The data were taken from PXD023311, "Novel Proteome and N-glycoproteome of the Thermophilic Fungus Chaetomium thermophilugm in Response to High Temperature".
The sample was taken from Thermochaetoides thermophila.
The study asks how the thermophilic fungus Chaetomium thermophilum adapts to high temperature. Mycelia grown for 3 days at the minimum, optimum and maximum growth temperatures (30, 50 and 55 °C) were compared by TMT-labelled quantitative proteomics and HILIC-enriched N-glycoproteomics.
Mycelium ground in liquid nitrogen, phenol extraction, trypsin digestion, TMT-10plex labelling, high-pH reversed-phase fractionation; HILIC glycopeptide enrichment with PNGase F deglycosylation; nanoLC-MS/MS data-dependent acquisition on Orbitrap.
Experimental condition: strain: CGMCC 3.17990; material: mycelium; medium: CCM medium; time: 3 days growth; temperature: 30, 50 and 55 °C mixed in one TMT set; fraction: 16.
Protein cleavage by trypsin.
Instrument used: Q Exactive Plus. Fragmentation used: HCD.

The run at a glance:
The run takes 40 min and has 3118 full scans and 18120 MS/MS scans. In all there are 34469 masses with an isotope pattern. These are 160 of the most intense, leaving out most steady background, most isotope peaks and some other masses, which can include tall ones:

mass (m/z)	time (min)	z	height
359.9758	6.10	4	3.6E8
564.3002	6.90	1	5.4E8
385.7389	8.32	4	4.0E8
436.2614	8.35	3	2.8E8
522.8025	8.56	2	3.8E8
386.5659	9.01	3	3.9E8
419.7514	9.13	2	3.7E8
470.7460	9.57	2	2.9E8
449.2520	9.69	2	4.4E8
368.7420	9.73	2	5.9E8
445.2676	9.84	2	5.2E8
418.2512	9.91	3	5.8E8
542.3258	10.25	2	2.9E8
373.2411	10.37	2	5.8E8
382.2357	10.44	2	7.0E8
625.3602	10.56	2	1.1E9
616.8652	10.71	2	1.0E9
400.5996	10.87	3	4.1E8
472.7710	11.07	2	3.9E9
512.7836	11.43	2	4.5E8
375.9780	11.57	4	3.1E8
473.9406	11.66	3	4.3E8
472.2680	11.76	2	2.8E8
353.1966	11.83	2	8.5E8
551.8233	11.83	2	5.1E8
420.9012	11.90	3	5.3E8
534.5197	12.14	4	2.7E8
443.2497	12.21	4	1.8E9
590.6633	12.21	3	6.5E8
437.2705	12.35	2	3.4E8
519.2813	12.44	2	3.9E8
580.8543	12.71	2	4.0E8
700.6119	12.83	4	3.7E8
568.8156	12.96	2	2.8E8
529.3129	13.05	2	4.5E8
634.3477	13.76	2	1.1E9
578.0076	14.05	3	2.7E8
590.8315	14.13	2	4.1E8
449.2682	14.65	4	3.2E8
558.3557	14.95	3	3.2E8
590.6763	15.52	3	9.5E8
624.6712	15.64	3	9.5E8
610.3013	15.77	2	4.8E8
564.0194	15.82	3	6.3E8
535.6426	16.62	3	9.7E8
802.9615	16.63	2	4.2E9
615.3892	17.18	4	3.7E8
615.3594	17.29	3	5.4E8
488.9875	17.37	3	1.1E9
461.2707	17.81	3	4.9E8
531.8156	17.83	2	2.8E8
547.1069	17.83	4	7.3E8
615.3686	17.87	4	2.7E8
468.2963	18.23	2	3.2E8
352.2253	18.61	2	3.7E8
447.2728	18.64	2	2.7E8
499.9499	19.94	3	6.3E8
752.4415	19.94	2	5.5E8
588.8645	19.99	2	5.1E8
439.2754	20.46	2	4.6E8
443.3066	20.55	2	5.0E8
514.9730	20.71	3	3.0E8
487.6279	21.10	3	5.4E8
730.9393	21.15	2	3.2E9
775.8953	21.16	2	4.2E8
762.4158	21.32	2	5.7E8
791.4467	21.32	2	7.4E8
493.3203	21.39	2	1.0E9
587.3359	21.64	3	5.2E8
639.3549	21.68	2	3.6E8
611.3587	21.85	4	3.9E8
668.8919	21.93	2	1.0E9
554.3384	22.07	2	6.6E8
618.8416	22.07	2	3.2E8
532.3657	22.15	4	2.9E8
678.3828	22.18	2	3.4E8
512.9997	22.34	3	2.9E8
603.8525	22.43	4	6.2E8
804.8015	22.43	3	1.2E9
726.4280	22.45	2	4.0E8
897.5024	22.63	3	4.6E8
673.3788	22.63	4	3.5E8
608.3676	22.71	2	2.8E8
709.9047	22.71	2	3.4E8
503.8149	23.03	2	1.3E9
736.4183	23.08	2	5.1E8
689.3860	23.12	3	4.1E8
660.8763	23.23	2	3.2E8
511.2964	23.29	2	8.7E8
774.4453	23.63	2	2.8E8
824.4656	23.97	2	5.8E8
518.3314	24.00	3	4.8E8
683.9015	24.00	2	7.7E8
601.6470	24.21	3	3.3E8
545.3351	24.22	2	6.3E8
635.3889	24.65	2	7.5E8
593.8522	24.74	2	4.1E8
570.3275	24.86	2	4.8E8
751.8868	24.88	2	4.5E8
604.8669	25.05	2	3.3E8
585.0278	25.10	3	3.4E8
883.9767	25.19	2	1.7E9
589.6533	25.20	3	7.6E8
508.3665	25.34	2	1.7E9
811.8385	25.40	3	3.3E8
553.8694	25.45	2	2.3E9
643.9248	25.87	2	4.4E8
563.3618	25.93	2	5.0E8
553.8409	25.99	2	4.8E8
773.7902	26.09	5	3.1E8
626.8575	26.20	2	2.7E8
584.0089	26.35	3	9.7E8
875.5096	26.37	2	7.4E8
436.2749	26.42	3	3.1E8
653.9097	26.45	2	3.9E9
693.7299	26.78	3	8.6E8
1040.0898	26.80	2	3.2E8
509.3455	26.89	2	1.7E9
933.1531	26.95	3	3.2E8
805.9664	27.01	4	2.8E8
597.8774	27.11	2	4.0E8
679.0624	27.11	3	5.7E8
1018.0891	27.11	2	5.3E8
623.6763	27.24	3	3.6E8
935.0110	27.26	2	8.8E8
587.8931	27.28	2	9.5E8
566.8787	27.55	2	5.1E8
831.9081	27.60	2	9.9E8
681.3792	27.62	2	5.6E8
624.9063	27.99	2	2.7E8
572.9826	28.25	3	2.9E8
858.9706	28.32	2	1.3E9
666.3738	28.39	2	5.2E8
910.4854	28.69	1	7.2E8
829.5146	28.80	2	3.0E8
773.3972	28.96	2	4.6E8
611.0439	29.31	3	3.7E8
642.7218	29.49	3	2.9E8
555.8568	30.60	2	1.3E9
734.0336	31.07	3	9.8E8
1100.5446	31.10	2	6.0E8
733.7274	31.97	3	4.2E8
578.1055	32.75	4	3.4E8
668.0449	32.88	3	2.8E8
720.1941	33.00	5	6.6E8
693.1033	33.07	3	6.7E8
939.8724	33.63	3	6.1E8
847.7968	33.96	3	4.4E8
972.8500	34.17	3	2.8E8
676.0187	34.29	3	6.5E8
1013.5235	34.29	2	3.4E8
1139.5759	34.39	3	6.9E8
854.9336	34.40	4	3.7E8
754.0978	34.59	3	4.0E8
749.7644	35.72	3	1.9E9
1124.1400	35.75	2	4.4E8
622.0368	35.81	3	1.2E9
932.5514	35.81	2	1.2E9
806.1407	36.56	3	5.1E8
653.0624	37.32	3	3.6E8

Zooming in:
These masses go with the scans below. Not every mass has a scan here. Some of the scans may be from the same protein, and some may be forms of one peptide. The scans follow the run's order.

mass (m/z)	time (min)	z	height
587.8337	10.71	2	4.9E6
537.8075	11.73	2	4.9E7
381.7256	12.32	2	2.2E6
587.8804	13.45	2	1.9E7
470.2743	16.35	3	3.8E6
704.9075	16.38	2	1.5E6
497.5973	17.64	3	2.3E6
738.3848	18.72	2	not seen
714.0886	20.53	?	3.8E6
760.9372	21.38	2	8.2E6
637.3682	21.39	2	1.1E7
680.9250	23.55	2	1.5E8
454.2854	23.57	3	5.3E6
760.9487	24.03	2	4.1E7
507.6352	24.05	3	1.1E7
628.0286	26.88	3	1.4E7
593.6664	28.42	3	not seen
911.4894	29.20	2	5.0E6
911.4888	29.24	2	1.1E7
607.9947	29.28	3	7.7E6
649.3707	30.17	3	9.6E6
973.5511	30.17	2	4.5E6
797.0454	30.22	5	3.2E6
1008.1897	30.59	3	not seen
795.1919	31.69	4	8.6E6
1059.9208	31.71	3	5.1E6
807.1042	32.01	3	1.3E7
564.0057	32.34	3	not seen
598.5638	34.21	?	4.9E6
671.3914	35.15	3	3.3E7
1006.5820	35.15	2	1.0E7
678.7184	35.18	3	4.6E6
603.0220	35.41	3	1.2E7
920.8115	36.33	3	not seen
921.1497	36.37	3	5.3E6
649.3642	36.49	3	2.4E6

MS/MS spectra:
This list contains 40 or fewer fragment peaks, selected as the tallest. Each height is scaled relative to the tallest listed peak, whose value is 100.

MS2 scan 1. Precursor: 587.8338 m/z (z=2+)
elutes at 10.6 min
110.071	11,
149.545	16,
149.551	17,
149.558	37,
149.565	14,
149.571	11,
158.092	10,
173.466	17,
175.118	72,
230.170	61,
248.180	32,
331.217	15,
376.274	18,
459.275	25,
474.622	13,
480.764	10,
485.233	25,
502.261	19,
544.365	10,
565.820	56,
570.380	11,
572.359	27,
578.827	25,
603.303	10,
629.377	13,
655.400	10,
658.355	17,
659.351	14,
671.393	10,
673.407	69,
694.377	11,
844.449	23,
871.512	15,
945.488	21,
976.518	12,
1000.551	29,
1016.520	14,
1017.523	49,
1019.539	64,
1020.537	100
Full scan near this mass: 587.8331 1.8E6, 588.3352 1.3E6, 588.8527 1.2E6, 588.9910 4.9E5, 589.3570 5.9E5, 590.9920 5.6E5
Top candidate: [TMT6plex]-TQLTPTER
Certainty: very strong, 99%
From: Zn(2)-C6 fungal-type domain-containing protein (CTHT_0048430, G0SB04, Chaetomium thermophilum)
Fragment matches:
  175.118 y1
  673.407 b4
  230.170 whole tag
  1000.551 b7
  572.359 b3
  578.827 parent-H2O++
  459.275 b2
  485.233 y4-NH3
  844.449 y7
  502.261 y4
  871.512 b6
  331.217 b1
  655.400 b4-H2O
  158.092 y1-NH3
  603.303 y5
  544.365 a3

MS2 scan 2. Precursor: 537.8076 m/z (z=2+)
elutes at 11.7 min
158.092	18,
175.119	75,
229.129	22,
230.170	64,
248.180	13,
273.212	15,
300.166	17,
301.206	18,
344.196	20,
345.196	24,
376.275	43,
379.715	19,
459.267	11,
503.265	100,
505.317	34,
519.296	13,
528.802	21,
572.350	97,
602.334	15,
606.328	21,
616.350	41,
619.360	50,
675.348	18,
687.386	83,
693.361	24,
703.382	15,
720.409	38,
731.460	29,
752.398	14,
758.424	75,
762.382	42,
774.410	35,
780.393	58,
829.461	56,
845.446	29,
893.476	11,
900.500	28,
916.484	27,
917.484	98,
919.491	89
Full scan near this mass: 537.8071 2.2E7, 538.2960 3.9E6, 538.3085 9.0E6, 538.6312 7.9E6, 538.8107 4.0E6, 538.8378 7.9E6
Top candidate: [TMT6plex]-ASDIAAAAR
Certainty: very strong, 99%
From: Homoaconitase, mitochondrial (CTHT_0069590, G0SHD0, Chaetomium thermophilum)
Fragment matches:
  503.265 b3
  572.350 y6
  687.386 b5
  175.119 y1
  758.424 b6
  230.170 whole tag
  829.461 b7
  616.350 b4
  774.410 y8
  900.500 b8
  229.129 y2-NH3
  528.802 parent-H2O++
  344.196 y7++
  301.206 b1
  158.092 y1-NH3
  300.166 y3-NH3
  273.212 a1
  459.267 y5
Looks chimeric with: [TMT6plex]-STTSSSLTNEK[TMT6plex], 3+, precursor 538.30. Ions: y1 376.275, y2 505.317, b3 519.296, b4 606.328, y3 619.360, b5 693.361, y4 720.409, b6 780.393, b7 893.476

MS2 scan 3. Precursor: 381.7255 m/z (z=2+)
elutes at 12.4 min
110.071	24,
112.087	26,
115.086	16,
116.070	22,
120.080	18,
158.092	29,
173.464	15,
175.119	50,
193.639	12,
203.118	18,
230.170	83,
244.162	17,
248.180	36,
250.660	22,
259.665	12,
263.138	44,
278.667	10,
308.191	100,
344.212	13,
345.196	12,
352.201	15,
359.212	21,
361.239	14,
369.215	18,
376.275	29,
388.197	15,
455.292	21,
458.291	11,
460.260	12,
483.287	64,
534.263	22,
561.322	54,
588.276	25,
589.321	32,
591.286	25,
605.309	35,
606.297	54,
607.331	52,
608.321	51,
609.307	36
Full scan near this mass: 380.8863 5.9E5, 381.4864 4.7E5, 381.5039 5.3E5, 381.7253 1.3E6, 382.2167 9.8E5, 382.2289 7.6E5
Top candidate: unassigned

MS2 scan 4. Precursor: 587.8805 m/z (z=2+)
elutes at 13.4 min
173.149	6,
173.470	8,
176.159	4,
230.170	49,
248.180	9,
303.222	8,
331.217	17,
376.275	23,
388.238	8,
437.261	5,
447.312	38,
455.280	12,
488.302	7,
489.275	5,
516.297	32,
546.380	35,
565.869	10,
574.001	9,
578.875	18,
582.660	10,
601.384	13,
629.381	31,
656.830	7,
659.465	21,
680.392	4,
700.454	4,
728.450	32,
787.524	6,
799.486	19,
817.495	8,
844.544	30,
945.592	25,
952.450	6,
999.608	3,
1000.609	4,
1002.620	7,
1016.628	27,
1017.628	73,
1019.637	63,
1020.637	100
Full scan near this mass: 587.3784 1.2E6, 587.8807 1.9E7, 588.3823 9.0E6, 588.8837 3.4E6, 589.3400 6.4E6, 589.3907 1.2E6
Top candidate: [TMT6plex]-TGQIVAK[TMT6plex]
Certainty: very strong, 99%
From: Uridine nucleosidase-like protein (CTHT_0053140, G0SDV6, Chaetomium thermophilum)
Fragment matches:
  230.170 whole tag
  447.312 y2
  546.380 y3
  728.450 b5
  516.297 b3
  629.381 b4
  844.544 y6
  376.275 y1
  659.465 y4
  799.486 b6
  578.875 parent-H2O++
  331.217 b1
  601.384 a4
  303.222 a1
  388.238 b2
  488.302 a3
  787.524 y5
  700.454 a5

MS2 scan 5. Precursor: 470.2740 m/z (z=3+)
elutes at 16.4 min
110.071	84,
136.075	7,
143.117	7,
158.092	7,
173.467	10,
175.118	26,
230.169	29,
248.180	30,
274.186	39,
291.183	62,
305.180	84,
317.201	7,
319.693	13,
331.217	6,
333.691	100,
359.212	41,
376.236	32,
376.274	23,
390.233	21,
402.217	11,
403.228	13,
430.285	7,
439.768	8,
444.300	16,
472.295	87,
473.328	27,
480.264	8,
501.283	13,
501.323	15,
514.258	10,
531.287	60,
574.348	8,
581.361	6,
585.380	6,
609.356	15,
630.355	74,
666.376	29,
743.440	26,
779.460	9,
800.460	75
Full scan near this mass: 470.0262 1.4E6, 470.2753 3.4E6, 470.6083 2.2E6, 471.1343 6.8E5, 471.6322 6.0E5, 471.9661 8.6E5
Top candidate: [TMT6plex]-ELHGLVQEVR
Certainty: very strong, 99%
From: SUN domain-containing protein (CTHT_0037630, G0S803, Chaetomium thermophilum)
Fragment matches:
  333.691 b4++
  472.295 b2
  110.071 Imm-H
  305.180 b3++
  800.460 y7
  630.355 y5
  531.287 y4
  359.212 b1
  274.186 y2
  230.169 whole tag
  666.376 b4
  743.440 y6
  175.118 y1
  390.233 b5++
  444.300 a2
  609.356 b3
  403.228 y3
  514.258 y4-NH3
  779.460 b5
  439.768 b6++
  158.092 y1-NH3
  331.217 a1
  581.361 a3

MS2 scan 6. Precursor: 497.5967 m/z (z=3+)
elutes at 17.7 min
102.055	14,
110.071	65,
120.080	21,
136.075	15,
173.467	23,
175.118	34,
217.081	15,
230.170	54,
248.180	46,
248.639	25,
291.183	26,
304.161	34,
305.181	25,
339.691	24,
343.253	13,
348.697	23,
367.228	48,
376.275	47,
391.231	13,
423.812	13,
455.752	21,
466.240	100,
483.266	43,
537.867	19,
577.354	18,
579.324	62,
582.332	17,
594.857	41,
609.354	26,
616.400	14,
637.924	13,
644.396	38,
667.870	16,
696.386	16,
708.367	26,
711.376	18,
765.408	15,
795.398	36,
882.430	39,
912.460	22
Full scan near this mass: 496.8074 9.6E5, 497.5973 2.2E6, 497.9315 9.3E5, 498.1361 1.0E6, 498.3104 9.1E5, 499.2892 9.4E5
Top candidate: [TMT6plex]-HELSSELGFSR
Certainty: very strong, 99%
From: Sulfate adenylyltransferase (MET3, G0S120, Chaetomium thermophilum)
Fragment matches:
  466.240 y4
  110.071 Imm-H
  579.324 y5
  230.170 whole tag
  367.228 b1
  882.430 y8
  795.398 y7
  175.118 y1
  609.354 b3
  708.367 y6
  305.181 b3++
  248.639 b2++
  339.691 b4-H2O++
  348.697 b4++
  912.460 b6
  120.080 Imm-F
  696.386 b4
  765.408 b5-H2O
  217.081 int. SE
  102.055 Imm-E

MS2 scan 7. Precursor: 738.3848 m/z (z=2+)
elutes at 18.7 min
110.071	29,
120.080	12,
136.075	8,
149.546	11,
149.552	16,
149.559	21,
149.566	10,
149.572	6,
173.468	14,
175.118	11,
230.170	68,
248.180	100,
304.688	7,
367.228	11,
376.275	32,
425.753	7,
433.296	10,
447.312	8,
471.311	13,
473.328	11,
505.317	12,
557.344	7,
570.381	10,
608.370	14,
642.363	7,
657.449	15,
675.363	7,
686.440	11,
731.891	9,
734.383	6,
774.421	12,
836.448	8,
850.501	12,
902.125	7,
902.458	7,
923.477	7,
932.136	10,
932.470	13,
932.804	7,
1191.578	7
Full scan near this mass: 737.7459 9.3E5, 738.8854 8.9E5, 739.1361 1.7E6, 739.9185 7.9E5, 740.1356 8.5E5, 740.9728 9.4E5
Top candidate: unidentified

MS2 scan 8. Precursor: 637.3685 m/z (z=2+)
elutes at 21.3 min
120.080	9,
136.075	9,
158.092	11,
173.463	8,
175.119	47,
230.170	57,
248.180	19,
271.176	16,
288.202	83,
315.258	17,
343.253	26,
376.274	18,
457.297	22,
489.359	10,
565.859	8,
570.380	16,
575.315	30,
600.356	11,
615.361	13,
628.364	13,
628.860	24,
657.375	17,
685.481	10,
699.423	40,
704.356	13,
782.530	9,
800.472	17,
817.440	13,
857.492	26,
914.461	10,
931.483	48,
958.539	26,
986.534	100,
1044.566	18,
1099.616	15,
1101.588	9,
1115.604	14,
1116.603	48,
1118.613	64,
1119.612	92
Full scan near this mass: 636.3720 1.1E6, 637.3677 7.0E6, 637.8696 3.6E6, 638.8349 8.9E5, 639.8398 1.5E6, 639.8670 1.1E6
Top candidate: [TMT6plex]-LNLETGELR
Certainty: very strong, 99%
From: Zn(2)-C6 fungal-type domain-containing protein (CTHT_0048430, G0SB04, Chaetomium thermophilum)
Fragment matches:
  986.534 b7
  288.202 y2
  230.170 whole tag
  931.483 y8
  175.119 y1
  699.423 b4
  575.315 y5
  857.492 b6
  958.539 a7
  343.253 b1
  628.860 parent-NH3++
  457.297 b2
  315.258 a1
  800.472 b5
  271.176 y2-NH3
  570.380 b3
  1099.616 b8
  704.356 y6
  628.364 parent-H2O++
  817.440 y7
  158.092 y1-NH3
  914.461 y8-NH3

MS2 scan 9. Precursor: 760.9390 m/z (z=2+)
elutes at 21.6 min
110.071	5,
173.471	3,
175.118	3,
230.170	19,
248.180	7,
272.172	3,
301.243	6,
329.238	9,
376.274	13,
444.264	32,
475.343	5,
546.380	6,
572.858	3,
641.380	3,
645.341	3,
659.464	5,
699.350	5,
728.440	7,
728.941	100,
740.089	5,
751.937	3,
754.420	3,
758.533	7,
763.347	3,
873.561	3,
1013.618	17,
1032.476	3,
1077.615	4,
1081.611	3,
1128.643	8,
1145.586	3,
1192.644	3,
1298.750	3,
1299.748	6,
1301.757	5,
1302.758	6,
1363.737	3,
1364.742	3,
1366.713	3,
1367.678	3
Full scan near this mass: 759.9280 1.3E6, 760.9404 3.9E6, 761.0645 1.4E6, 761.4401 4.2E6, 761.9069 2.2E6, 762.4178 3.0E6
Top candidate: [TMT6plex]-VN[Deamidated]GM[Oxidation]DVLAVK[TMT6plex]
Certainty: very strong, 99%
From: Pyruvate dehydrogenase E1 component subunit alpha, mitochondrial (CTHT_0069820, G0SHF3, Chaetomium thermophilum)
Fragment matches:
  728.941 parent-CH4SO++
  444.264 b2
  230.170 whole tag
  1013.618 y8-CH4SO
  376.274 y1
  329.238 b1
  1128.643 y9-CH4SO
  758.533 y5
  301.243 a1
  546.380 y3
  475.343 y2
  659.464 y4
  699.350 b5-CH4SO
  1077.615 y8
  1081.611 b9-CH4SO
  1192.644 y9
  763.347 b5
  873.561 y6
  751.937 parent-H2O++

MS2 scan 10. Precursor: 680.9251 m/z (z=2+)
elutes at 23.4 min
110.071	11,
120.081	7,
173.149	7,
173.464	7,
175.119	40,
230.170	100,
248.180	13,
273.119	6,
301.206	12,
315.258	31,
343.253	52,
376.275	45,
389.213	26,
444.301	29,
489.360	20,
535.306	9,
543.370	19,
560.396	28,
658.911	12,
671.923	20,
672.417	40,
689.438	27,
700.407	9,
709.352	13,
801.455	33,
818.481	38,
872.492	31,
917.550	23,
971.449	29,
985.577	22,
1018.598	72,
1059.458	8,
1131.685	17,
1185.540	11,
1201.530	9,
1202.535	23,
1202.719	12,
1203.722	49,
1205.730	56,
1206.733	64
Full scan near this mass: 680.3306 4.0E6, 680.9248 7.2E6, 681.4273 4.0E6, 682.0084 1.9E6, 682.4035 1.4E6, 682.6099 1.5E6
Top candidate: [TMT6plex]-ITVEEALK[TMT6plex]
Certainty: very strong, 99%
From: Mitogen-activated protein kinase (CTHT_0048470, G0SB08, Chaetomium thermophilum)
Fragment matches:
  230.170 whole tag
  1018.598 y7
  343.253 b1
  376.275 y1
  672.417 b4
  818.481 y5
  801.455 b5
  315.258 a1
  872.492 b6
  444.301 b2
  560.396 y3
  689.438 y4
  917.550 y6
  985.577 b7
  671.923 parent-H2O++
  489.360 y2
  543.370 b3

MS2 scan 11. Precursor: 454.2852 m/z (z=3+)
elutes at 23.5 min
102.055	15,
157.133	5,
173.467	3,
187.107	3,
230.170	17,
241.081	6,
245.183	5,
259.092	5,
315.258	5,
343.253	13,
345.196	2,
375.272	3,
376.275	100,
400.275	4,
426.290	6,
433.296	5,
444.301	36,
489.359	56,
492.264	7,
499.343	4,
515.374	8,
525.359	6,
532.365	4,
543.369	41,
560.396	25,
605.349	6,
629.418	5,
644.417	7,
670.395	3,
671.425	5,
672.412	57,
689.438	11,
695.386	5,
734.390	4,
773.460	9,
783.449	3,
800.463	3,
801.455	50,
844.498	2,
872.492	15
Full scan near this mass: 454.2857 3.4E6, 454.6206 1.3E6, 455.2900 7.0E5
Same neutral mass as scan 10, at another charge and at about the same time. Recurring here: that scan's b3, b4, b5, b6, y1, y2, y3 and y4.
Top candidate: [TMT6plex]-ITVEEALK[TMT6plex]
Certainty: very strong, 99%
From: Mitogen-activated protein kinase (CTHT_0048470, G0SB08, Chaetomium thermophilum)
Fragment matches:
  376.275 y1
  672.412 b4
  489.359 y2
  801.455 b5
  543.369 b3
  444.301 b2
  560.396 y3
  230.170 whole tag
  102.055 Imm-E
  872.492 b6
  343.253 b1
  689.438 y4
  773.460 a5
  515.374 a3
  644.417 a4
  426.290 b2-H2O
  241.081 int. EE-H2O
  525.359 b3-H2O
  671.425 y4-H2O
  259.092 int. EE
  315.258 a1
  245.183 y2++
  800.463 y5-H2O
  783.449 b5-H2O
  844.498 a6

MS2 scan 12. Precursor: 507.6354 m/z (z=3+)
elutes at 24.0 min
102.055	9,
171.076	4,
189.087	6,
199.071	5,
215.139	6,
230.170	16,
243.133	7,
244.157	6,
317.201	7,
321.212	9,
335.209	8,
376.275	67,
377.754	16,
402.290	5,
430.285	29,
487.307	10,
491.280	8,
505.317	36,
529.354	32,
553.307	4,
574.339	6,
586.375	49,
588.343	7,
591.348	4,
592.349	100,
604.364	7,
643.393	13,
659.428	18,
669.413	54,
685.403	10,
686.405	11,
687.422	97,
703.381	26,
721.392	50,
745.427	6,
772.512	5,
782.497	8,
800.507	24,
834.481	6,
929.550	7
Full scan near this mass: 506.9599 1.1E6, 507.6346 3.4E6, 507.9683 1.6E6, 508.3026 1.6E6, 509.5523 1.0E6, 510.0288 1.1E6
Top candidate: [TMT6plex]-SIVGTLESEK[TMT6plex]
Certainty: very strong, 99%
From: cysteine--tRNA ligase (CTHT_0064250, G0SEM2, Chaetomium thermophilum)
Fragment matches:
  592.349 y3
  687.422 b5
  376.275 y1
  669.413 b5-H2O
  721.392 y4
  586.375 b4
  505.317 y2
  529.354 b3
  430.285 b2
  703.381 y4-H2O
  800.507 b6
  659.428 a5
  230.170 whole tag
  487.307 y2-H2O
  102.055 Imm-E
  782.497 b6-H2O
  929.550 b7
  243.133 int. LE
  317.201 b1
  244.157 y2-H2O++
  574.339 y3-H2O
  215.139 int. TL
  834.481 y5
  772.512 a6
  402.290 a2

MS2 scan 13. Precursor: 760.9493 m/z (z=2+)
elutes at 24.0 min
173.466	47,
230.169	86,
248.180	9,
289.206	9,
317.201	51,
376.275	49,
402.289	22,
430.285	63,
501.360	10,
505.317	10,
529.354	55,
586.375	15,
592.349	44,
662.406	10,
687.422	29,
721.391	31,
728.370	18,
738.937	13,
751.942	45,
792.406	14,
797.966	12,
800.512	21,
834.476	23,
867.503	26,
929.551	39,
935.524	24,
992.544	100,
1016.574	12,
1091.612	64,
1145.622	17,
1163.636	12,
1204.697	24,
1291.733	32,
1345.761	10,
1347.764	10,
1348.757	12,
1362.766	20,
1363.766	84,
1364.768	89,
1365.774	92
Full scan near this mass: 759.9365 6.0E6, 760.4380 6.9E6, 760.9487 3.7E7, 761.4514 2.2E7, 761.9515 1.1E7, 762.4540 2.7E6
Same neutral mass as scan 12, in a different charge state and at about the same time. Shared peaks include that scan's b5, b6, b7, y1, y2, y3, y4 and y5.
Top candidate: [TMT6plex]-SIVGTLESEK[TMT6plex]
Certainty: very strong, 99%
From: cysteine--tRNA ligase (CTHT_0064250, G0SEM2, Chaetomium thermophilum)
Fragment matches:
  992.544 y7
  230.169 whole tag
  1091.612 y8
  430.285 b2
  529.354 b3
  317.201 b1
  376.275 y1
  751.942 parent-H2O++
  592.349 y3
  929.551 b7
  721.391 y4
  687.422 b5
  935.524 y6
  1204.697 y9
  834.476 y5
  402.289 a2
  800.512 b6
  1145.622 b9
  586.375 b4
  1016.574 b8
  505.317 y2
  501.360 a3
  289.206 a1

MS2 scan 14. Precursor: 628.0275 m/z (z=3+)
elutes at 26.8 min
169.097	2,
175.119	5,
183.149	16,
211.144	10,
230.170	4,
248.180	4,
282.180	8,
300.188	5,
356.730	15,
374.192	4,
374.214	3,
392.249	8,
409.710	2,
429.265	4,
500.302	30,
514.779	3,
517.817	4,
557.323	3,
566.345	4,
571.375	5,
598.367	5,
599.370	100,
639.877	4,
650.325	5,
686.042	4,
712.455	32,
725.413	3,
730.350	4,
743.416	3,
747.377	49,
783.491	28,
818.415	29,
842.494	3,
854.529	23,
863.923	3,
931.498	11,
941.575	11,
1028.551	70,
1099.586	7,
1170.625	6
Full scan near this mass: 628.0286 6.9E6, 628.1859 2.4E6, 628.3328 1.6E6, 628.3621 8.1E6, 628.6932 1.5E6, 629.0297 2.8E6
Top candidate: [TMT6plex]-AGAAVIAAPIAPFEQAR
Certainty: very strong, 99%
From: Sulfate adenylyltransferase (MET3, G0S120, Chaetomium thermophilum)
Fragment matches:
  599.370 b5
  1028.551 y9
  747.377 y6
  712.455 b6
  500.302 b4
  818.415 y7
  783.491 b7
  854.529 b8
  183.149 int. PI-CO
  931.498 y8
  211.144 int. PI
  282.180 int. API
  1099.586 y10
  1170.625 y11
  571.375 a5
  175.119 y1
  650.325 y5
  429.265 b3
  730.350 y6-NH3
  230.170 whole tag
  374.192 y6++
  374.214 y3
  514.779 y9++
  169.097 int. AP
  409.710 y7++

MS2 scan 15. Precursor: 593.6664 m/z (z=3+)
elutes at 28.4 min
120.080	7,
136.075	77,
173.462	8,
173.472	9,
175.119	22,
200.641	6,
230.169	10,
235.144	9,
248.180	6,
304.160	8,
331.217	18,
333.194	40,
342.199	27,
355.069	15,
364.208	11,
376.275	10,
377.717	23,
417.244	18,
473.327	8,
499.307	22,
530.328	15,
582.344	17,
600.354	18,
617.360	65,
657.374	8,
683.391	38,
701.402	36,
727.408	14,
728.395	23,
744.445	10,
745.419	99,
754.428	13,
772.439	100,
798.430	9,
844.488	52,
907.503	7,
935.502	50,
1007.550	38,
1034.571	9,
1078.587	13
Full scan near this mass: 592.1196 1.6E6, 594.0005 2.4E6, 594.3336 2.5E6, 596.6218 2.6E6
Top candidate: [TMT6plex]-TPATTAYVQSILER
Certainty: very strong, 99%
From: Zn(2)-C6 fungal-type domain-containing protein (CTHT_0048430, G0SB04, Chaetomium thermophilum)
Fragment matches:
  772.439 b6
  745.419 y6
  136.075 Imm-Y
  617.360 y5
  844.488 y7
  935.502 b7
  683.391 b5-H2O
  1007.550 y8
  701.402 b5
  728.395 y6-NH3
  175.119 y1
  499.307 b3
  417.244 y3
  600.354 b4
  331.217 b1
  582.344 b4-H2O
  530.328 y4
  727.408 y6-H2O
  754.428 b6-H2O
  1078.587 y9
  364.208 y6-H2O++
  230.169 whole tag
  744.445 a6
  1034.571 b8
  304.160 y2
  907.503 a7

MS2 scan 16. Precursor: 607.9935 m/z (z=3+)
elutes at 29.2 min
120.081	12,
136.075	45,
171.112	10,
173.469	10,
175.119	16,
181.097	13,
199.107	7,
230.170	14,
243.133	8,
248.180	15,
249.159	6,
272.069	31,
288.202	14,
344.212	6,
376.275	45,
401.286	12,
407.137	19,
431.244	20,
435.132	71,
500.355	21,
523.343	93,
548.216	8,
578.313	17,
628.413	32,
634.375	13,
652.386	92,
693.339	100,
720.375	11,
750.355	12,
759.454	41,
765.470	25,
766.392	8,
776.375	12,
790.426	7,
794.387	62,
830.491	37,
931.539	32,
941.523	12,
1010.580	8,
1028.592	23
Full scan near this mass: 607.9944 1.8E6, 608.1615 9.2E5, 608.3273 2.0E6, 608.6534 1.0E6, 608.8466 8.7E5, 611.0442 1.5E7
Top candidate: [TMT6plex]-NSFDTPTAMQVILR
Certainty: very strong, 99%
From: cysteine--tRNA ligase (CTHT_0064250, G0SEM2, Chaetomium thermophilum)
Fragment matches:
  693.339 b4
  794.387 b5
  759.454 y6
  830.491 y7
  931.539 y8
  628.413 y5
  1028.592 y9
  500.355 y4
  431.244 b2
  578.313 b3
  175.119 y1
  230.170 whole tag
  288.202 y2
  181.097 int. TP-H2O
  120.081 Imm-F
  776.375 b5-H2O
  401.286 y3
  171.112 int. TP-CO
  766.392 a5
  1010.580 y9-H2O
  199.107 int. TP
  344.212 b1

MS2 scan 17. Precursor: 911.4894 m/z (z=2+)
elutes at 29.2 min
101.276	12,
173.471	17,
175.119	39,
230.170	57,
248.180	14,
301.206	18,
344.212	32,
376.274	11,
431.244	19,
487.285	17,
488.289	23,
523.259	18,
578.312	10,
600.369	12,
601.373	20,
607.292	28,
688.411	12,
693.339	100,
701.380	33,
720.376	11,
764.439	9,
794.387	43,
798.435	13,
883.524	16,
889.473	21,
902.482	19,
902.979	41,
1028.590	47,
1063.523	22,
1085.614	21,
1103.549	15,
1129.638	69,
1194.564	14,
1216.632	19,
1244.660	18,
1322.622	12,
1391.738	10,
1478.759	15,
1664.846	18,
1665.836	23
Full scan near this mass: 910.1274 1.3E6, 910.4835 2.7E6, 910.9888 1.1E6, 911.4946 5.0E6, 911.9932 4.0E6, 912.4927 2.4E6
The same neutral mass as scan 16, in a different charge state and at about the same time. Shared peaks include that scan's b1, b2, b3, b4, b5, y1 and y9.
Top candidate: [TMT6plex]-NSFDTPTAMQVILR
Certainty: very strong, 99%
From: cysteine--tRNA ligase (CTHT_0064250, G0SEM2, Chaetomium thermophilum)
Fragment matches:
  693.339 b4
  1129.638 y10
  230.170 whole tag
  1028.590 y9
  794.387 b5
  902.979 parent-NH3++
  175.119 y1
  344.212 b1
  1063.523 b8
  902.482 parent-H2O++
  431.244 b2
  1244.660 y11
  1478.759 y13
  1194.564 b9
  1322.622 b10
  578.312 b3
  1391.738 y12

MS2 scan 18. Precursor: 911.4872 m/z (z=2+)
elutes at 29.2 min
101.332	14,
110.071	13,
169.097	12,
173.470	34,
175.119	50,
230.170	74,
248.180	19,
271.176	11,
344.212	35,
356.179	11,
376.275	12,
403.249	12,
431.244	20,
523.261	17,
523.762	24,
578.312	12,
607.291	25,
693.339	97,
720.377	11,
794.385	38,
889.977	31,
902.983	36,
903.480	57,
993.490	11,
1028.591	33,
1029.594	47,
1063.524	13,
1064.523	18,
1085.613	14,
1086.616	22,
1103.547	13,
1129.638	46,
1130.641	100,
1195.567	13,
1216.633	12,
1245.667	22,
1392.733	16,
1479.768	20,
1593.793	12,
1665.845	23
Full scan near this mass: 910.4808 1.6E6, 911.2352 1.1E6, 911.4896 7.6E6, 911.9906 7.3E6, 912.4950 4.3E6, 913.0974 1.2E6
Same neutral mass as scan 16, in a different charge state and at about the same time. Recurring here: that scan's b1, b2, b3, b4, b5, y1 and y9.
Top candidate: [TMT6plex]-NSFDTPTAMQVILR
Certainty: very strong, 99%
From: cysteine--tRNA ligase (CTHT_0064250, G0SEM2, Chaetomium thermophilum)
Fragment matches:
  693.339 b4
  230.170 whole tag
  903.480 parent-NH3++ iso1
  175.119 y1
  1129.638 y10
  794.385 b5
  902.983 parent-NH3++
  344.212 b1
  1028.591 y9
  431.244 b2
  1063.524 b8
  578.312 b3
  403.249 a2
  271.176 y2-NH3

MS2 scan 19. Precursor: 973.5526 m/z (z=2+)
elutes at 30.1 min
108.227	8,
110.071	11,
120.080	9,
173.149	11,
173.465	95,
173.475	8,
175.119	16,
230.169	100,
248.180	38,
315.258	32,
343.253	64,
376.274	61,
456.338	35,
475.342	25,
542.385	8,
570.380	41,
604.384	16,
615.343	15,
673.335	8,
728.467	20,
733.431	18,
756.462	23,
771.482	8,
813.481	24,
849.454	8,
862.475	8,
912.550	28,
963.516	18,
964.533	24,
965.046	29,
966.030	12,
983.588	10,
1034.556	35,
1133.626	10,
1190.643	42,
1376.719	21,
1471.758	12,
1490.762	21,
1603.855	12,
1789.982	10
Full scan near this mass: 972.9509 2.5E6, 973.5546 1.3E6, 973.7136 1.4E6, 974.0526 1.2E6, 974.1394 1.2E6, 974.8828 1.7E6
Top candidate: [TMT6plex]-IINWGVATEEEVK[TMT6plex]
Certainty: very strong, 99%
From: Pyruvate dehydrogenase E1 component subunit alpha, mitochondrial (CTHT_0069820, G0SHF3, Chaetomium thermophilum)
Fragment matches:
  230.169 whole tag
  343.253 b1
  376.274 y1
  1190.643 y9
  570.380 b3
  456.338 b2
  1034.556 y7
  315.258 a1
  965.046 parent-NH3++
  912.550 b6
  475.342 y2
  813.481 b5
  756.462 b4
  1490.762 y11
  1376.719 y10
  728.467 a4
  733.431 y4
  963.516 y6
  604.384 y3
  1603.855 y12
  1471.758 b11
  1133.626 y8
  983.588 b7
  862.475 y5
  542.385 a3

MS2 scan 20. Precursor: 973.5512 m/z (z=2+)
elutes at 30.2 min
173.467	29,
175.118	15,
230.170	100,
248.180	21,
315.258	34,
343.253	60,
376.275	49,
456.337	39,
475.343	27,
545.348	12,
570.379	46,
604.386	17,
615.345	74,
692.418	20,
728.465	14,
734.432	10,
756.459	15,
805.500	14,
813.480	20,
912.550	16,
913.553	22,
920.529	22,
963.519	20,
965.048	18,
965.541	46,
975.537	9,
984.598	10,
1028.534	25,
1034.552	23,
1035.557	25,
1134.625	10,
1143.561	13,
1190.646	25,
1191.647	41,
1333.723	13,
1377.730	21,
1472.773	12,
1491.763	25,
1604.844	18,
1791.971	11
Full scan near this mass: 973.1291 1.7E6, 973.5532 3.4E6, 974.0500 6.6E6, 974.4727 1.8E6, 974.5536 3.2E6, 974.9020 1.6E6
The same precursor as scan 19 and at about the same time. Recurring here: scan 19's b5, b6, y1, y2, y3, y6, y7 and y9.
Top candidate: [TMT6plex]-IINWGVATEEEVK[TMT6plex]
Certainty: very strong, 99%
From: Pyruvate dehydrogenase E1 component subunit alpha, mitochondrial (CTHT_0069820, G0SHF3, Chaetomium thermophilum)
Fragment matches:
  230.170 whole tag
  343.253 b1
  376.275 y1
  570.379 b3
  456.337 b2
  315.258 a1
  475.343 y2
  1190.646 y9
  1035.557 y7 iso1
  1034.552 y7
  813.480 b5
  963.519 y6
  604.386 y3
  912.550 b6
  756.459 b4
  728.465 a4

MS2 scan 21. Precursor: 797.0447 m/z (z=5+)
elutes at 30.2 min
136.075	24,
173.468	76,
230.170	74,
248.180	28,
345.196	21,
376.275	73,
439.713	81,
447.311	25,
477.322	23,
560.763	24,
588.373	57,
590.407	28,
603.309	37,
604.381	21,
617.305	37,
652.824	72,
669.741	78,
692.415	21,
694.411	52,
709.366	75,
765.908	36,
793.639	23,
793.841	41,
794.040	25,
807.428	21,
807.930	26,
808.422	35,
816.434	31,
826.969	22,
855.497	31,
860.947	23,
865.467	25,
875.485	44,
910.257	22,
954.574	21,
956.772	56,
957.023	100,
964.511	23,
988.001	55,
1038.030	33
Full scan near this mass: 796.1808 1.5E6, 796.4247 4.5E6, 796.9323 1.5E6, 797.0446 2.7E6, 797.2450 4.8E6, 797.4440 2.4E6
Top candidate: [TMT6plex]-DFRDDQNLAIITVEDVYK[TMT6plex]PDK[TMT6plex]ELEAK[TMT6plex]
Certainty: very strong, 99%
From: Sulfate adenylyltransferase (MET3, G0S120, Chaetomium thermophilum)
Fragment matches:
  439.713 b5++
  669.741 y11+++
  709.366 b10++
  230.170 whole tag
  376.275 y1
  652.824 b9++
  588.373 y6++
  988.001 b15++
  694.411 y8++
  793.841 parent-NH3^5 iso1
  617.305 b8++
  765.908 b11++
  816.434 b12++
  855.497 y16+++
  807.930 b12-H2O++ iso1
  447.311 y2
  865.467 b18+++
  794.040 parent-NH3^5 iso2
  136.075 Imm-Y
  560.763 b7++
  793.639 parent-NH3^5
  345.196 b1
  807.428 b12-H2O++
  954.574 y10++

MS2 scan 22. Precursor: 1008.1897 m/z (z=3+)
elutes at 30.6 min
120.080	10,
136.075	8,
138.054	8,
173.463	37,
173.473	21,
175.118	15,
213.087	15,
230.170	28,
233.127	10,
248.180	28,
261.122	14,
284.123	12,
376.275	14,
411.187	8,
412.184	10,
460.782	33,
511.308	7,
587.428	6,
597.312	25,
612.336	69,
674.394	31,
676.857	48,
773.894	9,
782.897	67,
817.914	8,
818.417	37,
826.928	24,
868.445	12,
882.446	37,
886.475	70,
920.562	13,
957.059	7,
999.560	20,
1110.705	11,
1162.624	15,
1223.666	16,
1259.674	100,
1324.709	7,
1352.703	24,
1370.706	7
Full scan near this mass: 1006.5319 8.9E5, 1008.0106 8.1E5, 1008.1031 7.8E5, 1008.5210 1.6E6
Top candidate: [TMT6plex]-K[TMT6plex]AFDTSDEPDAQPYLPDSILWR
Certainty: very strong, 99%
From: asparagine synthase (glutamine-hydrolyzing) (CTHT_0063130, G0SEB2, Chaetomium thermophilum)
Fragment matches:
  1259.674 y10
  886.475 y7
  612.336 b7++
  782.897 b10++
  676.857 b8++
  818.417 b11++
  882.446 b12++
  460.782 b4++
  674.394 y5
  230.170 whole tag
  826.928 y14-H2O++
  1352.703 b8
  999.560 y8
  1223.666 b7
  175.118 y1
  1162.624 y9
  213.087 int. PD
  261.122 int. PY
  920.562 b4
  284.123 int. PDA
  233.127 int. PY-CO
  412.184 int. PDAQ
  120.080 Imm-F
  773.894 b10-H2O++
  136.075 Imm-Y
  1324.709 a8
  511.308 b5++
  1370.706 y11-NH3
  587.428 b1

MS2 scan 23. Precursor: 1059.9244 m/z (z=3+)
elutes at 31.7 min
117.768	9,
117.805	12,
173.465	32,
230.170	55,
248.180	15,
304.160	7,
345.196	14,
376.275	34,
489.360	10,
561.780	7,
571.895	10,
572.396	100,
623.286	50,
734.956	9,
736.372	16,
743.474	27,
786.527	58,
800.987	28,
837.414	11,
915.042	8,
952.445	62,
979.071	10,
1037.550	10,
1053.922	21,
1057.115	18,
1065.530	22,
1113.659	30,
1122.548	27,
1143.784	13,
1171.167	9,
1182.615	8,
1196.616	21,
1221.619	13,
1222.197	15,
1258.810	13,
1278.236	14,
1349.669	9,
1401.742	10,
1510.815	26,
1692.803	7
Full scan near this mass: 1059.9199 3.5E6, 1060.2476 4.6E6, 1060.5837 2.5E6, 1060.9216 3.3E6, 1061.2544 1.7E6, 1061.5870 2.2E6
Top candidate: [TMT6plex]-DYDLTDLGVQLDDQVDK[TMT6plex]PSLIK[TMT6plex]
Certainty: very strong, 99%
From: cysteine--tRNA ligase (CTHT_0064250, G0SEM2, Chaetomium thermophilum)
Fragment matches:
  572.396 y6++
  952.445 b6
  786.527 y5
  230.170 whole tag
  623.286 b3
  376.275 y1
  1113.659 y16++
  800.987 y10++
  743.474 y9++
  1122.548 b8
  1065.530 b7
  1196.616 b17++
  1053.922 parent-H2O+++
  1057.115 y15++
  736.372 b4
  345.196 b1
  1278.236 y19++
  1221.619 b9
  1143.784 y6
  1258.810 y7
  837.414 b5
  979.071 y13++
  489.360 y2
  1401.742 b21++
  734.956 y9-NH3++
  1171.167 y17++
  1349.669 b10
  915.042 y12++
  1692.803 b13

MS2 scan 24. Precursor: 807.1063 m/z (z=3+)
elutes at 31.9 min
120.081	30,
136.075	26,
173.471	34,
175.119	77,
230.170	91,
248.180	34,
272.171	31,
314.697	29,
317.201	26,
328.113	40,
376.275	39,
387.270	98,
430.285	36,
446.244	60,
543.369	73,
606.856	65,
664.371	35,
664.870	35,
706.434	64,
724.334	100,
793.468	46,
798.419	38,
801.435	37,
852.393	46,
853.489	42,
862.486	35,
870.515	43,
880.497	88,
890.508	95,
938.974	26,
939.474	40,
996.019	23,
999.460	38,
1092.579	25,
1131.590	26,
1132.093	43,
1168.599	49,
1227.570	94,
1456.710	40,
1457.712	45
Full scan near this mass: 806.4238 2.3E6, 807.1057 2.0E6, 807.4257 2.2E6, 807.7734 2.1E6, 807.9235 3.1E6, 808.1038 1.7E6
Top candidate: [TMT6plex]-SLLYSSPDDATAVLESLRPR
Certainty: very strong, 99%
From: MICOS complex subunit MIC12 (CTHT_0051960, G0SDJ0, Chaetomium thermophilum)
Fragment matches:
  230.170 whole tag
  880.497 b6
  175.119 y1
  543.369 b3
  606.856 y11++
  706.434 b4
  793.468 b5
  870.515 y7
  853.489 y7-NH3
  328.113 int. PDD
  939.474 y17++ iso1
  801.435 parent-NH3+++
  430.285 b2
  862.486 b6-H2O
  664.870 y12++ iso1
  664.371 y12++
  272.171 y2
  314.697 y5++
  317.201 b1
  136.075 Imm-Y
  938.974 y17++
  1092.579 b8

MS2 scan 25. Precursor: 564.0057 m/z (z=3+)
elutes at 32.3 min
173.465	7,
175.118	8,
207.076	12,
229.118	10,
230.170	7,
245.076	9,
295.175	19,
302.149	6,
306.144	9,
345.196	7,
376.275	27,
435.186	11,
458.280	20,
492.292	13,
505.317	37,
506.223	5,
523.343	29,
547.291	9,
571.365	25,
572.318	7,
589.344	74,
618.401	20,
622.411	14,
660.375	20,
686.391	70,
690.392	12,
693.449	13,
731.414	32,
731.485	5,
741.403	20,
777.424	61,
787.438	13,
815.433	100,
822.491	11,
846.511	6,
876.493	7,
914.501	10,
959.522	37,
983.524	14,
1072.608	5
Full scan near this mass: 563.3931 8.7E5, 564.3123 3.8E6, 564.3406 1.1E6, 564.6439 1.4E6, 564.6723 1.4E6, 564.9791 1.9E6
Top candidate: [TMT6plex]-TSELALDLLEK[TMT6plex]
Certainty: very strong, 99%
From: Mitogen-activated protein kinase (CTHT_0048470, G0SB08, Chaetomium thermophilum)
Fragment matches:
  505.317 y2
  959.522 b7
  731.414 b5
  376.275 y1
  618.401 y3
  660.375 b4
  547.291 b3
  230.170 whole tag
  846.511 y5
  1072.608 b8
  731.485 y4

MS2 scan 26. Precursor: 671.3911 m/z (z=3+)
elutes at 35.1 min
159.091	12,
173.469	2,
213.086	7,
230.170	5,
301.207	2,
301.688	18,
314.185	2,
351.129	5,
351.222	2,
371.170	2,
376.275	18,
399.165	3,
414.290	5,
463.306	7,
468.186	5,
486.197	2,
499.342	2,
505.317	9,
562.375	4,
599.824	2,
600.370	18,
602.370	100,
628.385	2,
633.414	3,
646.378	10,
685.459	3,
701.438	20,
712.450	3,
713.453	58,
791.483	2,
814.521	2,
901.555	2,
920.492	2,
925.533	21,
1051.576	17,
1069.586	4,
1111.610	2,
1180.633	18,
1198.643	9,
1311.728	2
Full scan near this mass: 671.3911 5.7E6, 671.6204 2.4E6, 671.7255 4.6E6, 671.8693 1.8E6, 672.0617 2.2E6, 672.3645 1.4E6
Top candidate: [TMT6plex]-ALWLPDWSIVPEK[TMT6plex]
Certainty: very strong, 99%
From: Mannosyltransferase (CTHT_0036170, G0S7A6, Chaetomium thermophilum)
Fragment matches:
  602.370 y3
  713.453 b4
  925.533 b6
  701.438 y4
  376.275 y1
  600.370 b3
  1180.633 b8-H2O
  301.688 y3++
  159.091 Imm-W
  505.317 y2
  1198.643 b8
  213.086 int. PD
  230.170 whole tag
  414.290 b2
  399.165 int. PDW
  685.459 a4
  1111.610 b7
  486.197 int. PDWS
  901.555 y6
  814.521 y5
  351.222 y4++
  1311.728 b9
  301.207 b1

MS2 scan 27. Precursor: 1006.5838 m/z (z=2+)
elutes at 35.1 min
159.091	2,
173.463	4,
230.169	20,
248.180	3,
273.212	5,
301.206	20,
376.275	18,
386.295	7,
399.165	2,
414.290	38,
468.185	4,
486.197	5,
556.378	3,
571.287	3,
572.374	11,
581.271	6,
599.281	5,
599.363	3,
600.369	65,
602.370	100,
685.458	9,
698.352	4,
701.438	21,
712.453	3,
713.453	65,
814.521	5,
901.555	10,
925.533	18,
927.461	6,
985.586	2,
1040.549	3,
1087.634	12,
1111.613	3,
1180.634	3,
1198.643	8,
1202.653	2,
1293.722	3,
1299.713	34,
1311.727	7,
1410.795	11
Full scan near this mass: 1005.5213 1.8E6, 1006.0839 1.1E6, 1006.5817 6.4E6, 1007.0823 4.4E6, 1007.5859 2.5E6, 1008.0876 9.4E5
Same neutral mass as scan 26, in a different charge state and at about the same time. Shared peaks include scan 26's b7, b8, b9, y1, y3, y4, y5 and y6.
Top candidate: [TMT6plex]-ALWLPDWSIVPEK[TMT6plex]
Certainty: very strong, 99%
From: Mannosyltransferase (CTHT_0036170, G0S7A6, Chaetomium thermophilum)
Fragment matches:
  602.370 y3
  600.369 b3
  713.453 b4
  414.290 b2
  1299.713 y9
  701.438 y4
  230.169 whole tag
  301.206 b1
  925.533 b6
  376.275 y1
  1087.634 y7
  1410.795 b10
  572.374 a3
  901.555 y6
  685.458 a4
  1198.643 b8
  1311.727 b9
  386.295 a2
  814.521 y5
  273.212 a1
  599.281 int. PDWSI
  486.197 int. PDWS
  698.352 int. PDWSIV
  1293.722 b9-H2O
  1180.634 b8-H2O
  1111.613 b7
  399.165 int. PDW
  159.091 Imm-W
  1202.653 y8

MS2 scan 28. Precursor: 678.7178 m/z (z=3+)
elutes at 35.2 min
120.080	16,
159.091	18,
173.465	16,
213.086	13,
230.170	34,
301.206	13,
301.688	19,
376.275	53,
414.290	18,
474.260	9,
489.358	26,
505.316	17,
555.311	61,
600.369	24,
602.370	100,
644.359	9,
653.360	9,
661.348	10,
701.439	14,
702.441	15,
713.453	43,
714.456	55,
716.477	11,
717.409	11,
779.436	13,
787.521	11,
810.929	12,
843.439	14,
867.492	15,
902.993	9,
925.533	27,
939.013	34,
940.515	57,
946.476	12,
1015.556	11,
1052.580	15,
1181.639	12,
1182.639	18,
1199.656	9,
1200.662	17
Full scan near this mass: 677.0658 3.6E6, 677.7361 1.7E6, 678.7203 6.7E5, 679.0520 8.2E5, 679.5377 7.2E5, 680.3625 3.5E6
Top candidate: unassigned

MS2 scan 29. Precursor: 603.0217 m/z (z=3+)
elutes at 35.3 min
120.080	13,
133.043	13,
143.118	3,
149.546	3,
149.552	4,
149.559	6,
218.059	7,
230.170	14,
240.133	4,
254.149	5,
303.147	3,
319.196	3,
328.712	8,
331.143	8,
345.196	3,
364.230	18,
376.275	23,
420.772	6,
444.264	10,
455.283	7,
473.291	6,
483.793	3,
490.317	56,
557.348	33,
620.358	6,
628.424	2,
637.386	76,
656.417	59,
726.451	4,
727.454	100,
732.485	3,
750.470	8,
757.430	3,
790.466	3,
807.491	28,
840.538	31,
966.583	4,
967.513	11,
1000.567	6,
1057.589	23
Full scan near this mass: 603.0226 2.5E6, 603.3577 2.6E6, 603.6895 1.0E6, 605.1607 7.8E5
Top candidate: [TMT6plex]-DVIVALC[Carbamidomethyl]GLFNK[TMT6plex]
Certainty: very strong, 99%
From: Homoaconitase, mitochondrial (CTHT_0069590, G0SHD0, Chaetomium thermophilum)
Fragment matches:
  727.454 b5
  637.386 y3
  656.417 b4
  490.317 y2
  557.348 b3
  840.538 b6
  807.491 y5
  376.275 y1
  1057.589 b8
  230.170 whole tag
  133.043 Imm-C(cam)
  120.080 Imm-F
  967.513 y6
  444.264 b2
  750.470 y4
  331.143 int. LC[Carbamidomethyl]G
  218.059 int. C[Carbamidomethyl]G
  473.291 y2-NH3
  1000.567 b7
  620.358 y3-NH3
  319.196 y3++
  345.196 b1
  790.466 y5-NH3
  628.424 a4

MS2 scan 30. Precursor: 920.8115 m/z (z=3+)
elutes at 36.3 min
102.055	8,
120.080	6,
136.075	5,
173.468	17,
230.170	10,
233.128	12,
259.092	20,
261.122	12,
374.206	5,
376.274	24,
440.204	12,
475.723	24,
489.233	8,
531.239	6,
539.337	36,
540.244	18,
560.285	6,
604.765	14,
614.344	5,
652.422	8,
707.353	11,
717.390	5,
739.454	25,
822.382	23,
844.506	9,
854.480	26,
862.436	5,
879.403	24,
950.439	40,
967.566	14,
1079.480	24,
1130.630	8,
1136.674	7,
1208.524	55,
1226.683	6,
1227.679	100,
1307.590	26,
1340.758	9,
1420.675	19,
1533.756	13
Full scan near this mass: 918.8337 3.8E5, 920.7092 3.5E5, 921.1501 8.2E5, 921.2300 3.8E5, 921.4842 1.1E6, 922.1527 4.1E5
Top candidate: [TMT6plex]-DGTGFDGAEEVLLPYLDSLYK[TMT6plex]
Certainty: very strong, 99%
From: cysteine--tRNA ligase (CTHT_0064250, G0SEM2, Chaetomium thermophilum)
Fragment matches:
  1227.679 y8
  1208.524 b10
  950.439 b8
  539.337 y2
  854.480 y5
  1307.590 b11
  739.454 y4
  879.403 b7
  1079.480 b9
  376.274 y1
  822.382 b6
  259.092 int. EE
  1420.675 b12
  967.566 y6
  1533.756 b13
  261.122 int. PY
  233.128 int. PY-CO
  707.353 b5
  230.170 whole tag
  1340.758 y9
  1130.630 y7
  652.422 y3
  489.233 int. PYLD
  102.055 Imm-E
  560.285 b4
  120.080 Imm-F
  374.206 int. LPY
  614.344 y8++
  136.075 Imm-Y

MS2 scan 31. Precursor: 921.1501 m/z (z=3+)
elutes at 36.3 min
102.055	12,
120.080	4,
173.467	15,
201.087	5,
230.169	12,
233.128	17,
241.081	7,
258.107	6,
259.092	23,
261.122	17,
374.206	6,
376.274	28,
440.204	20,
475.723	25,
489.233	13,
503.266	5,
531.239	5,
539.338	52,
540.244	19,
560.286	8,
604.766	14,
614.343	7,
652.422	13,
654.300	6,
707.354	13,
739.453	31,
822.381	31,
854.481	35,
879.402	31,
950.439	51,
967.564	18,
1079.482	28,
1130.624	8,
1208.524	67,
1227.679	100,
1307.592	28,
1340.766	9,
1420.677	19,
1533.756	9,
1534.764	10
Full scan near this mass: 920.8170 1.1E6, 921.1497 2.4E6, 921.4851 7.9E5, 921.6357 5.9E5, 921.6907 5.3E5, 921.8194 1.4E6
Top candidate: [TMT6plex]-DGTGFDGAEEVLLPYLDSLYK[TMT6plex] isolated at M+1
Certainty: very strong, 99%
From: cysteine--tRNA ligase (CTHT_0064250, G0SEM2, Chaetomium thermophilum)
Fragment matches:
  1227.679 y8
  1208.524 b10
  539.338 y2
  950.439 b8
  854.481 y5
  739.453 y4
  879.402 b7
  822.381 b6
  1307.592 b11
  376.274 y1
  1079.482 b9
  259.092 int. EE
  1420.677 b12
  967.564 y6
  261.122 int. PY
  233.128 int. PY-CO
  652.422 y3
  707.354 b5
  489.233 int. PYLD
  230.169 whole tag
  102.055 Imm-E
  1534.764 b13 iso1
  1533.756 b13
  1340.766 y9
  1130.624 y7
  560.286 b4
  614.343 y8++
  241.081 int. EE-H2O
  374.206 int. LPY
  258.107 int. GAE
  201.087 int. AE
  503.266 b3
  120.080 Imm-F

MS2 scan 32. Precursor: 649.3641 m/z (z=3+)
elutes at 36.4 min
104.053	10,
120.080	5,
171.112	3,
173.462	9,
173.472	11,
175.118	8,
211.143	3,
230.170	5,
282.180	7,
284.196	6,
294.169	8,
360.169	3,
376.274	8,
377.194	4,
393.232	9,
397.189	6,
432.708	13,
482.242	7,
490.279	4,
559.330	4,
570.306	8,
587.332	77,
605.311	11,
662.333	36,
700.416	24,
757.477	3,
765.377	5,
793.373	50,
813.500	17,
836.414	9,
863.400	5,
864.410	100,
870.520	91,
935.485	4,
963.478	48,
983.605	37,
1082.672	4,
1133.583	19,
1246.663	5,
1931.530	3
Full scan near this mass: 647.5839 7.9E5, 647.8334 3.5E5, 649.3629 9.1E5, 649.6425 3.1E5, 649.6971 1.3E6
Top candidate: [TMT6plex]-YPN[Deamidated]GMAVLGLLPLAMR
Certainty: very strong, 98%
From: Sulfate adenylyltransferase (MET3, G0S120, Chaetomium thermophilum)
Fragment matches:
  864.410 b6
  870.520 y8
  587.332 y5
  793.373 b5
  963.478 b7
  983.605 y9
  662.333 b4
  700.416 y6
  1133.583 b9
  813.500 y7
  605.311 b3
  104.053 Imm-M
  393.232 b1
  836.414 a6
  570.306 y5-NH3
  175.118 y1
  294.169 y5++
  282.180 int. PLA
  284.196 int. AVL
  230.170 whole tag
  765.377 a5
  1246.663 b10
  377.194 y3
  935.485 a7
  1082.672 y10
  360.169 y3-NH3
  211.143 int. LP
  171.112 int. AV

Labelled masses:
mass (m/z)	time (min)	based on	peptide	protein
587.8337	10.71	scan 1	[TMT6plex]-TQLTPTER	Zn(2)-C6 fungal-type domain-containing protein (G0SB04)
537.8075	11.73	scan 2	[TMT6plex]-ASDIAAAAR	Homoaconitase, mitochondrial (G0SHD0)
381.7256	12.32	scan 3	unlabelled	-
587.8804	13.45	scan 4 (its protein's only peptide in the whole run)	[TMT6plex]-TGQIVAK[TMT6plex]	Uridine nucleosidase-like protein (G0SDV6) (rests on one peptide)
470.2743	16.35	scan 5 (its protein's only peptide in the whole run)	[TMT6plex]-ELHGLVQEVR	SUN domain-containing protein (G0S803) (rests on one peptide)
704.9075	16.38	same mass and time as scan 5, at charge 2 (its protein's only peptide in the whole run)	[TMT6plex]-ELHGLVQEVR	SUN domain-containing protein (G0S803) (rests on one peptide)
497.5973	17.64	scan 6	[TMT6plex]-HELSSELGFSR	MET3
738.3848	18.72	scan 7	unlabelled	-
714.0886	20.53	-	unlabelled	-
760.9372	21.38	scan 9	[TMT6plex]-VN[Deamidated]GM[Oxidation]DVLAVK[TMT6plex]	CTHT_0069820
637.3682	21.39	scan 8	[TMT6plex]-LNLETGELR	Zn(2)-C6 fungal-type domain-containing protein (G0SB04)
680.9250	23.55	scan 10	[TMT6plex]-ITVEEALK[TMT6plex]	Mitogen-activated protein kinase (G0SB08)
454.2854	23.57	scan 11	[TMT6plex]-ITVEEALK[TMT6plex]	Mitogen-activated protein kinase (G0SB08)
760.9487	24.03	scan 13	[TMT6plex]-SIVGTLESEK[TMT6plex]	cysteine--tRNA ligase (G0SEM2)
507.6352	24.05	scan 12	[TMT6plex]-SIVGTLESEK[TMT6plex]	cysteine--tRNA ligase (G0SEM2)
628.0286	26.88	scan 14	[TMT6plex]-AGAAVIAAPIAPFEQAR	MET3
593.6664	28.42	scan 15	[TMT6plex]-TPATTAYVQSILER	Zn(2)-C6 fungal-type domain-containing protein (G0SB04)
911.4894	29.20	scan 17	[TMT6plex]-NSFDTPTAMQVILR	cysteine--tRNA ligase (G0SEM2)
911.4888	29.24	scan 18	[TMT6plex]-NSFDTPTAMQVILR	cysteine--tRNA ligase (G0SEM2)
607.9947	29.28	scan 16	[TMT6plex]-NSFDTPTAMQVILR	cysteine--tRNA ligase (G0SEM2)
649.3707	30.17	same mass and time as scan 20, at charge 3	[TMT6plex]-IINWGVATEEEVK[TMT6plex]	CTHT_0069820
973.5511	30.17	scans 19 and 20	[TMT6plex]-IINWGVATEEEVK[TMT6plex]	CTHT_0069820
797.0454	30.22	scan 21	[TMT6plex]-DFRDDQNLAIITVEDVYK[TMT6plex]PDK[TMT6plex]ELEAK[TMT6plex]	MET3
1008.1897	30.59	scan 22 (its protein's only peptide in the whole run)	[TMT6plex]-K[TMT6plex]AFDTSDEPDAQPYLPDSILWR	asparagine synthase (glutamine-hydrolyzing) (G0SEB2) (rests on one peptide)
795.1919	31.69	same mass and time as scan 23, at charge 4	[TMT6plex]-DYDLTDLGVQLDDQVDK[TMT6plex]PSLIK[TMT6plex]	cysteine--tRNA ligase (G0SEM2)
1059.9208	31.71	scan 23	[TMT6plex]-DYDLTDLGVQLDDQVDK[TMT6plex]PSLIK[TMT6plex]	cysteine--tRNA ligase (G0SEM2)
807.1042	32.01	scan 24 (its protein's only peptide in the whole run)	[TMT6plex]-SLLYSSPDDATAVLESLRPR	MICOS complex subunit MIC12 (G0SDJ0) (rests on one peptide)
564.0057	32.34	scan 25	[TMT6plex]-TSELALDLLEK[TMT6plex]	Mitogen-activated protein kinase (G0SB08)
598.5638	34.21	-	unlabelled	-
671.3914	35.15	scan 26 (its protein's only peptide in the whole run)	[TMT6plex]-ALWLPDWSIVPEK[TMT6plex]	Mannosyltransferase (G0S7A6) (rests on one peptide)
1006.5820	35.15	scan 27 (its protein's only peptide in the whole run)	[TMT6plex]-ALWLPDWSIVPEK[TMT6plex]	Mannosyltransferase (G0S7A6) (rests on one peptide)
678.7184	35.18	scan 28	unlabelled	-
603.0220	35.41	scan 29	[TMT6plex]-DVIVALC[Carbamidomethyl]GLFNK[TMT6plex]	Homoaconitase, mitochondrial (G0SHD0)
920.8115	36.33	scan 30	[TMT6plex]-DGTGFDGAEEVLLPYLDSLYK[TMT6plex]	cysteine--tRNA ligase (G0SEM2)
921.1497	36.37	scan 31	[TMT6plex]-DGTGFDGAEEVLLPYLDSLYK[TMT6plex] isolated at M+1	cysteine--tRNA ligase (G0SEM2)
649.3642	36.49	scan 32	[TMT6plex]-YPN[Deamidated]GMAVLGLLPLAMR	MET3

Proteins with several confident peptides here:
- Scans 1, 8 and 15: 3 peptides of Zn(2)-C6 fungal-type domain-containing protein (CTHT_0048430, G0SB04, Chaetomium thermophilum). These scans cover residues 103-110, 305-313 and 327-340 of its 608 residues.
- Scans 2 and 29: 2 peptides of Homoaconitase, mitochondrial (CTHT_0069590, G0SHD0, Chaetomium thermophilum). These scans cover residues 256-267 and 410-418 of its 791 residues.
- Scans 6, 14, 21 and 32: 4 peptides of Sulfate adenylyltransferase (MET3, G0S120, Chaetomium thermophilum). These scans cover residues 171-196, 315-330, 502-512 and 532-548 of its 637 residues.
- Scans 9, 19 and 20: 2 peptides of Pyruvate dehydrogenase E1 component subunit alpha, mitochondrial (CTHT_0069820, G0SHF3, Chaetomium thermophilum). These scans cover residues 273-282 and 343-355 of its 411 residues.
- Scans 10, 11 and 25: 2 peptides of Mitogen-activated protein kinase (CTHT_0048470, G0SB08, Chaetomium thermophilum). These scans cover residues 278-288 and 298-305 of its 353 residues.
- Scans 12, 13, 16, 17, 18, 23, 30 and 31: 4 peptides of cysteine--tRNA ligase (CTHT_0064250, G0SEM2, Chaetomium thermophilum). These scans cover residues 282-302, 612-625, 760-769 and 782-803 of its 907 residues.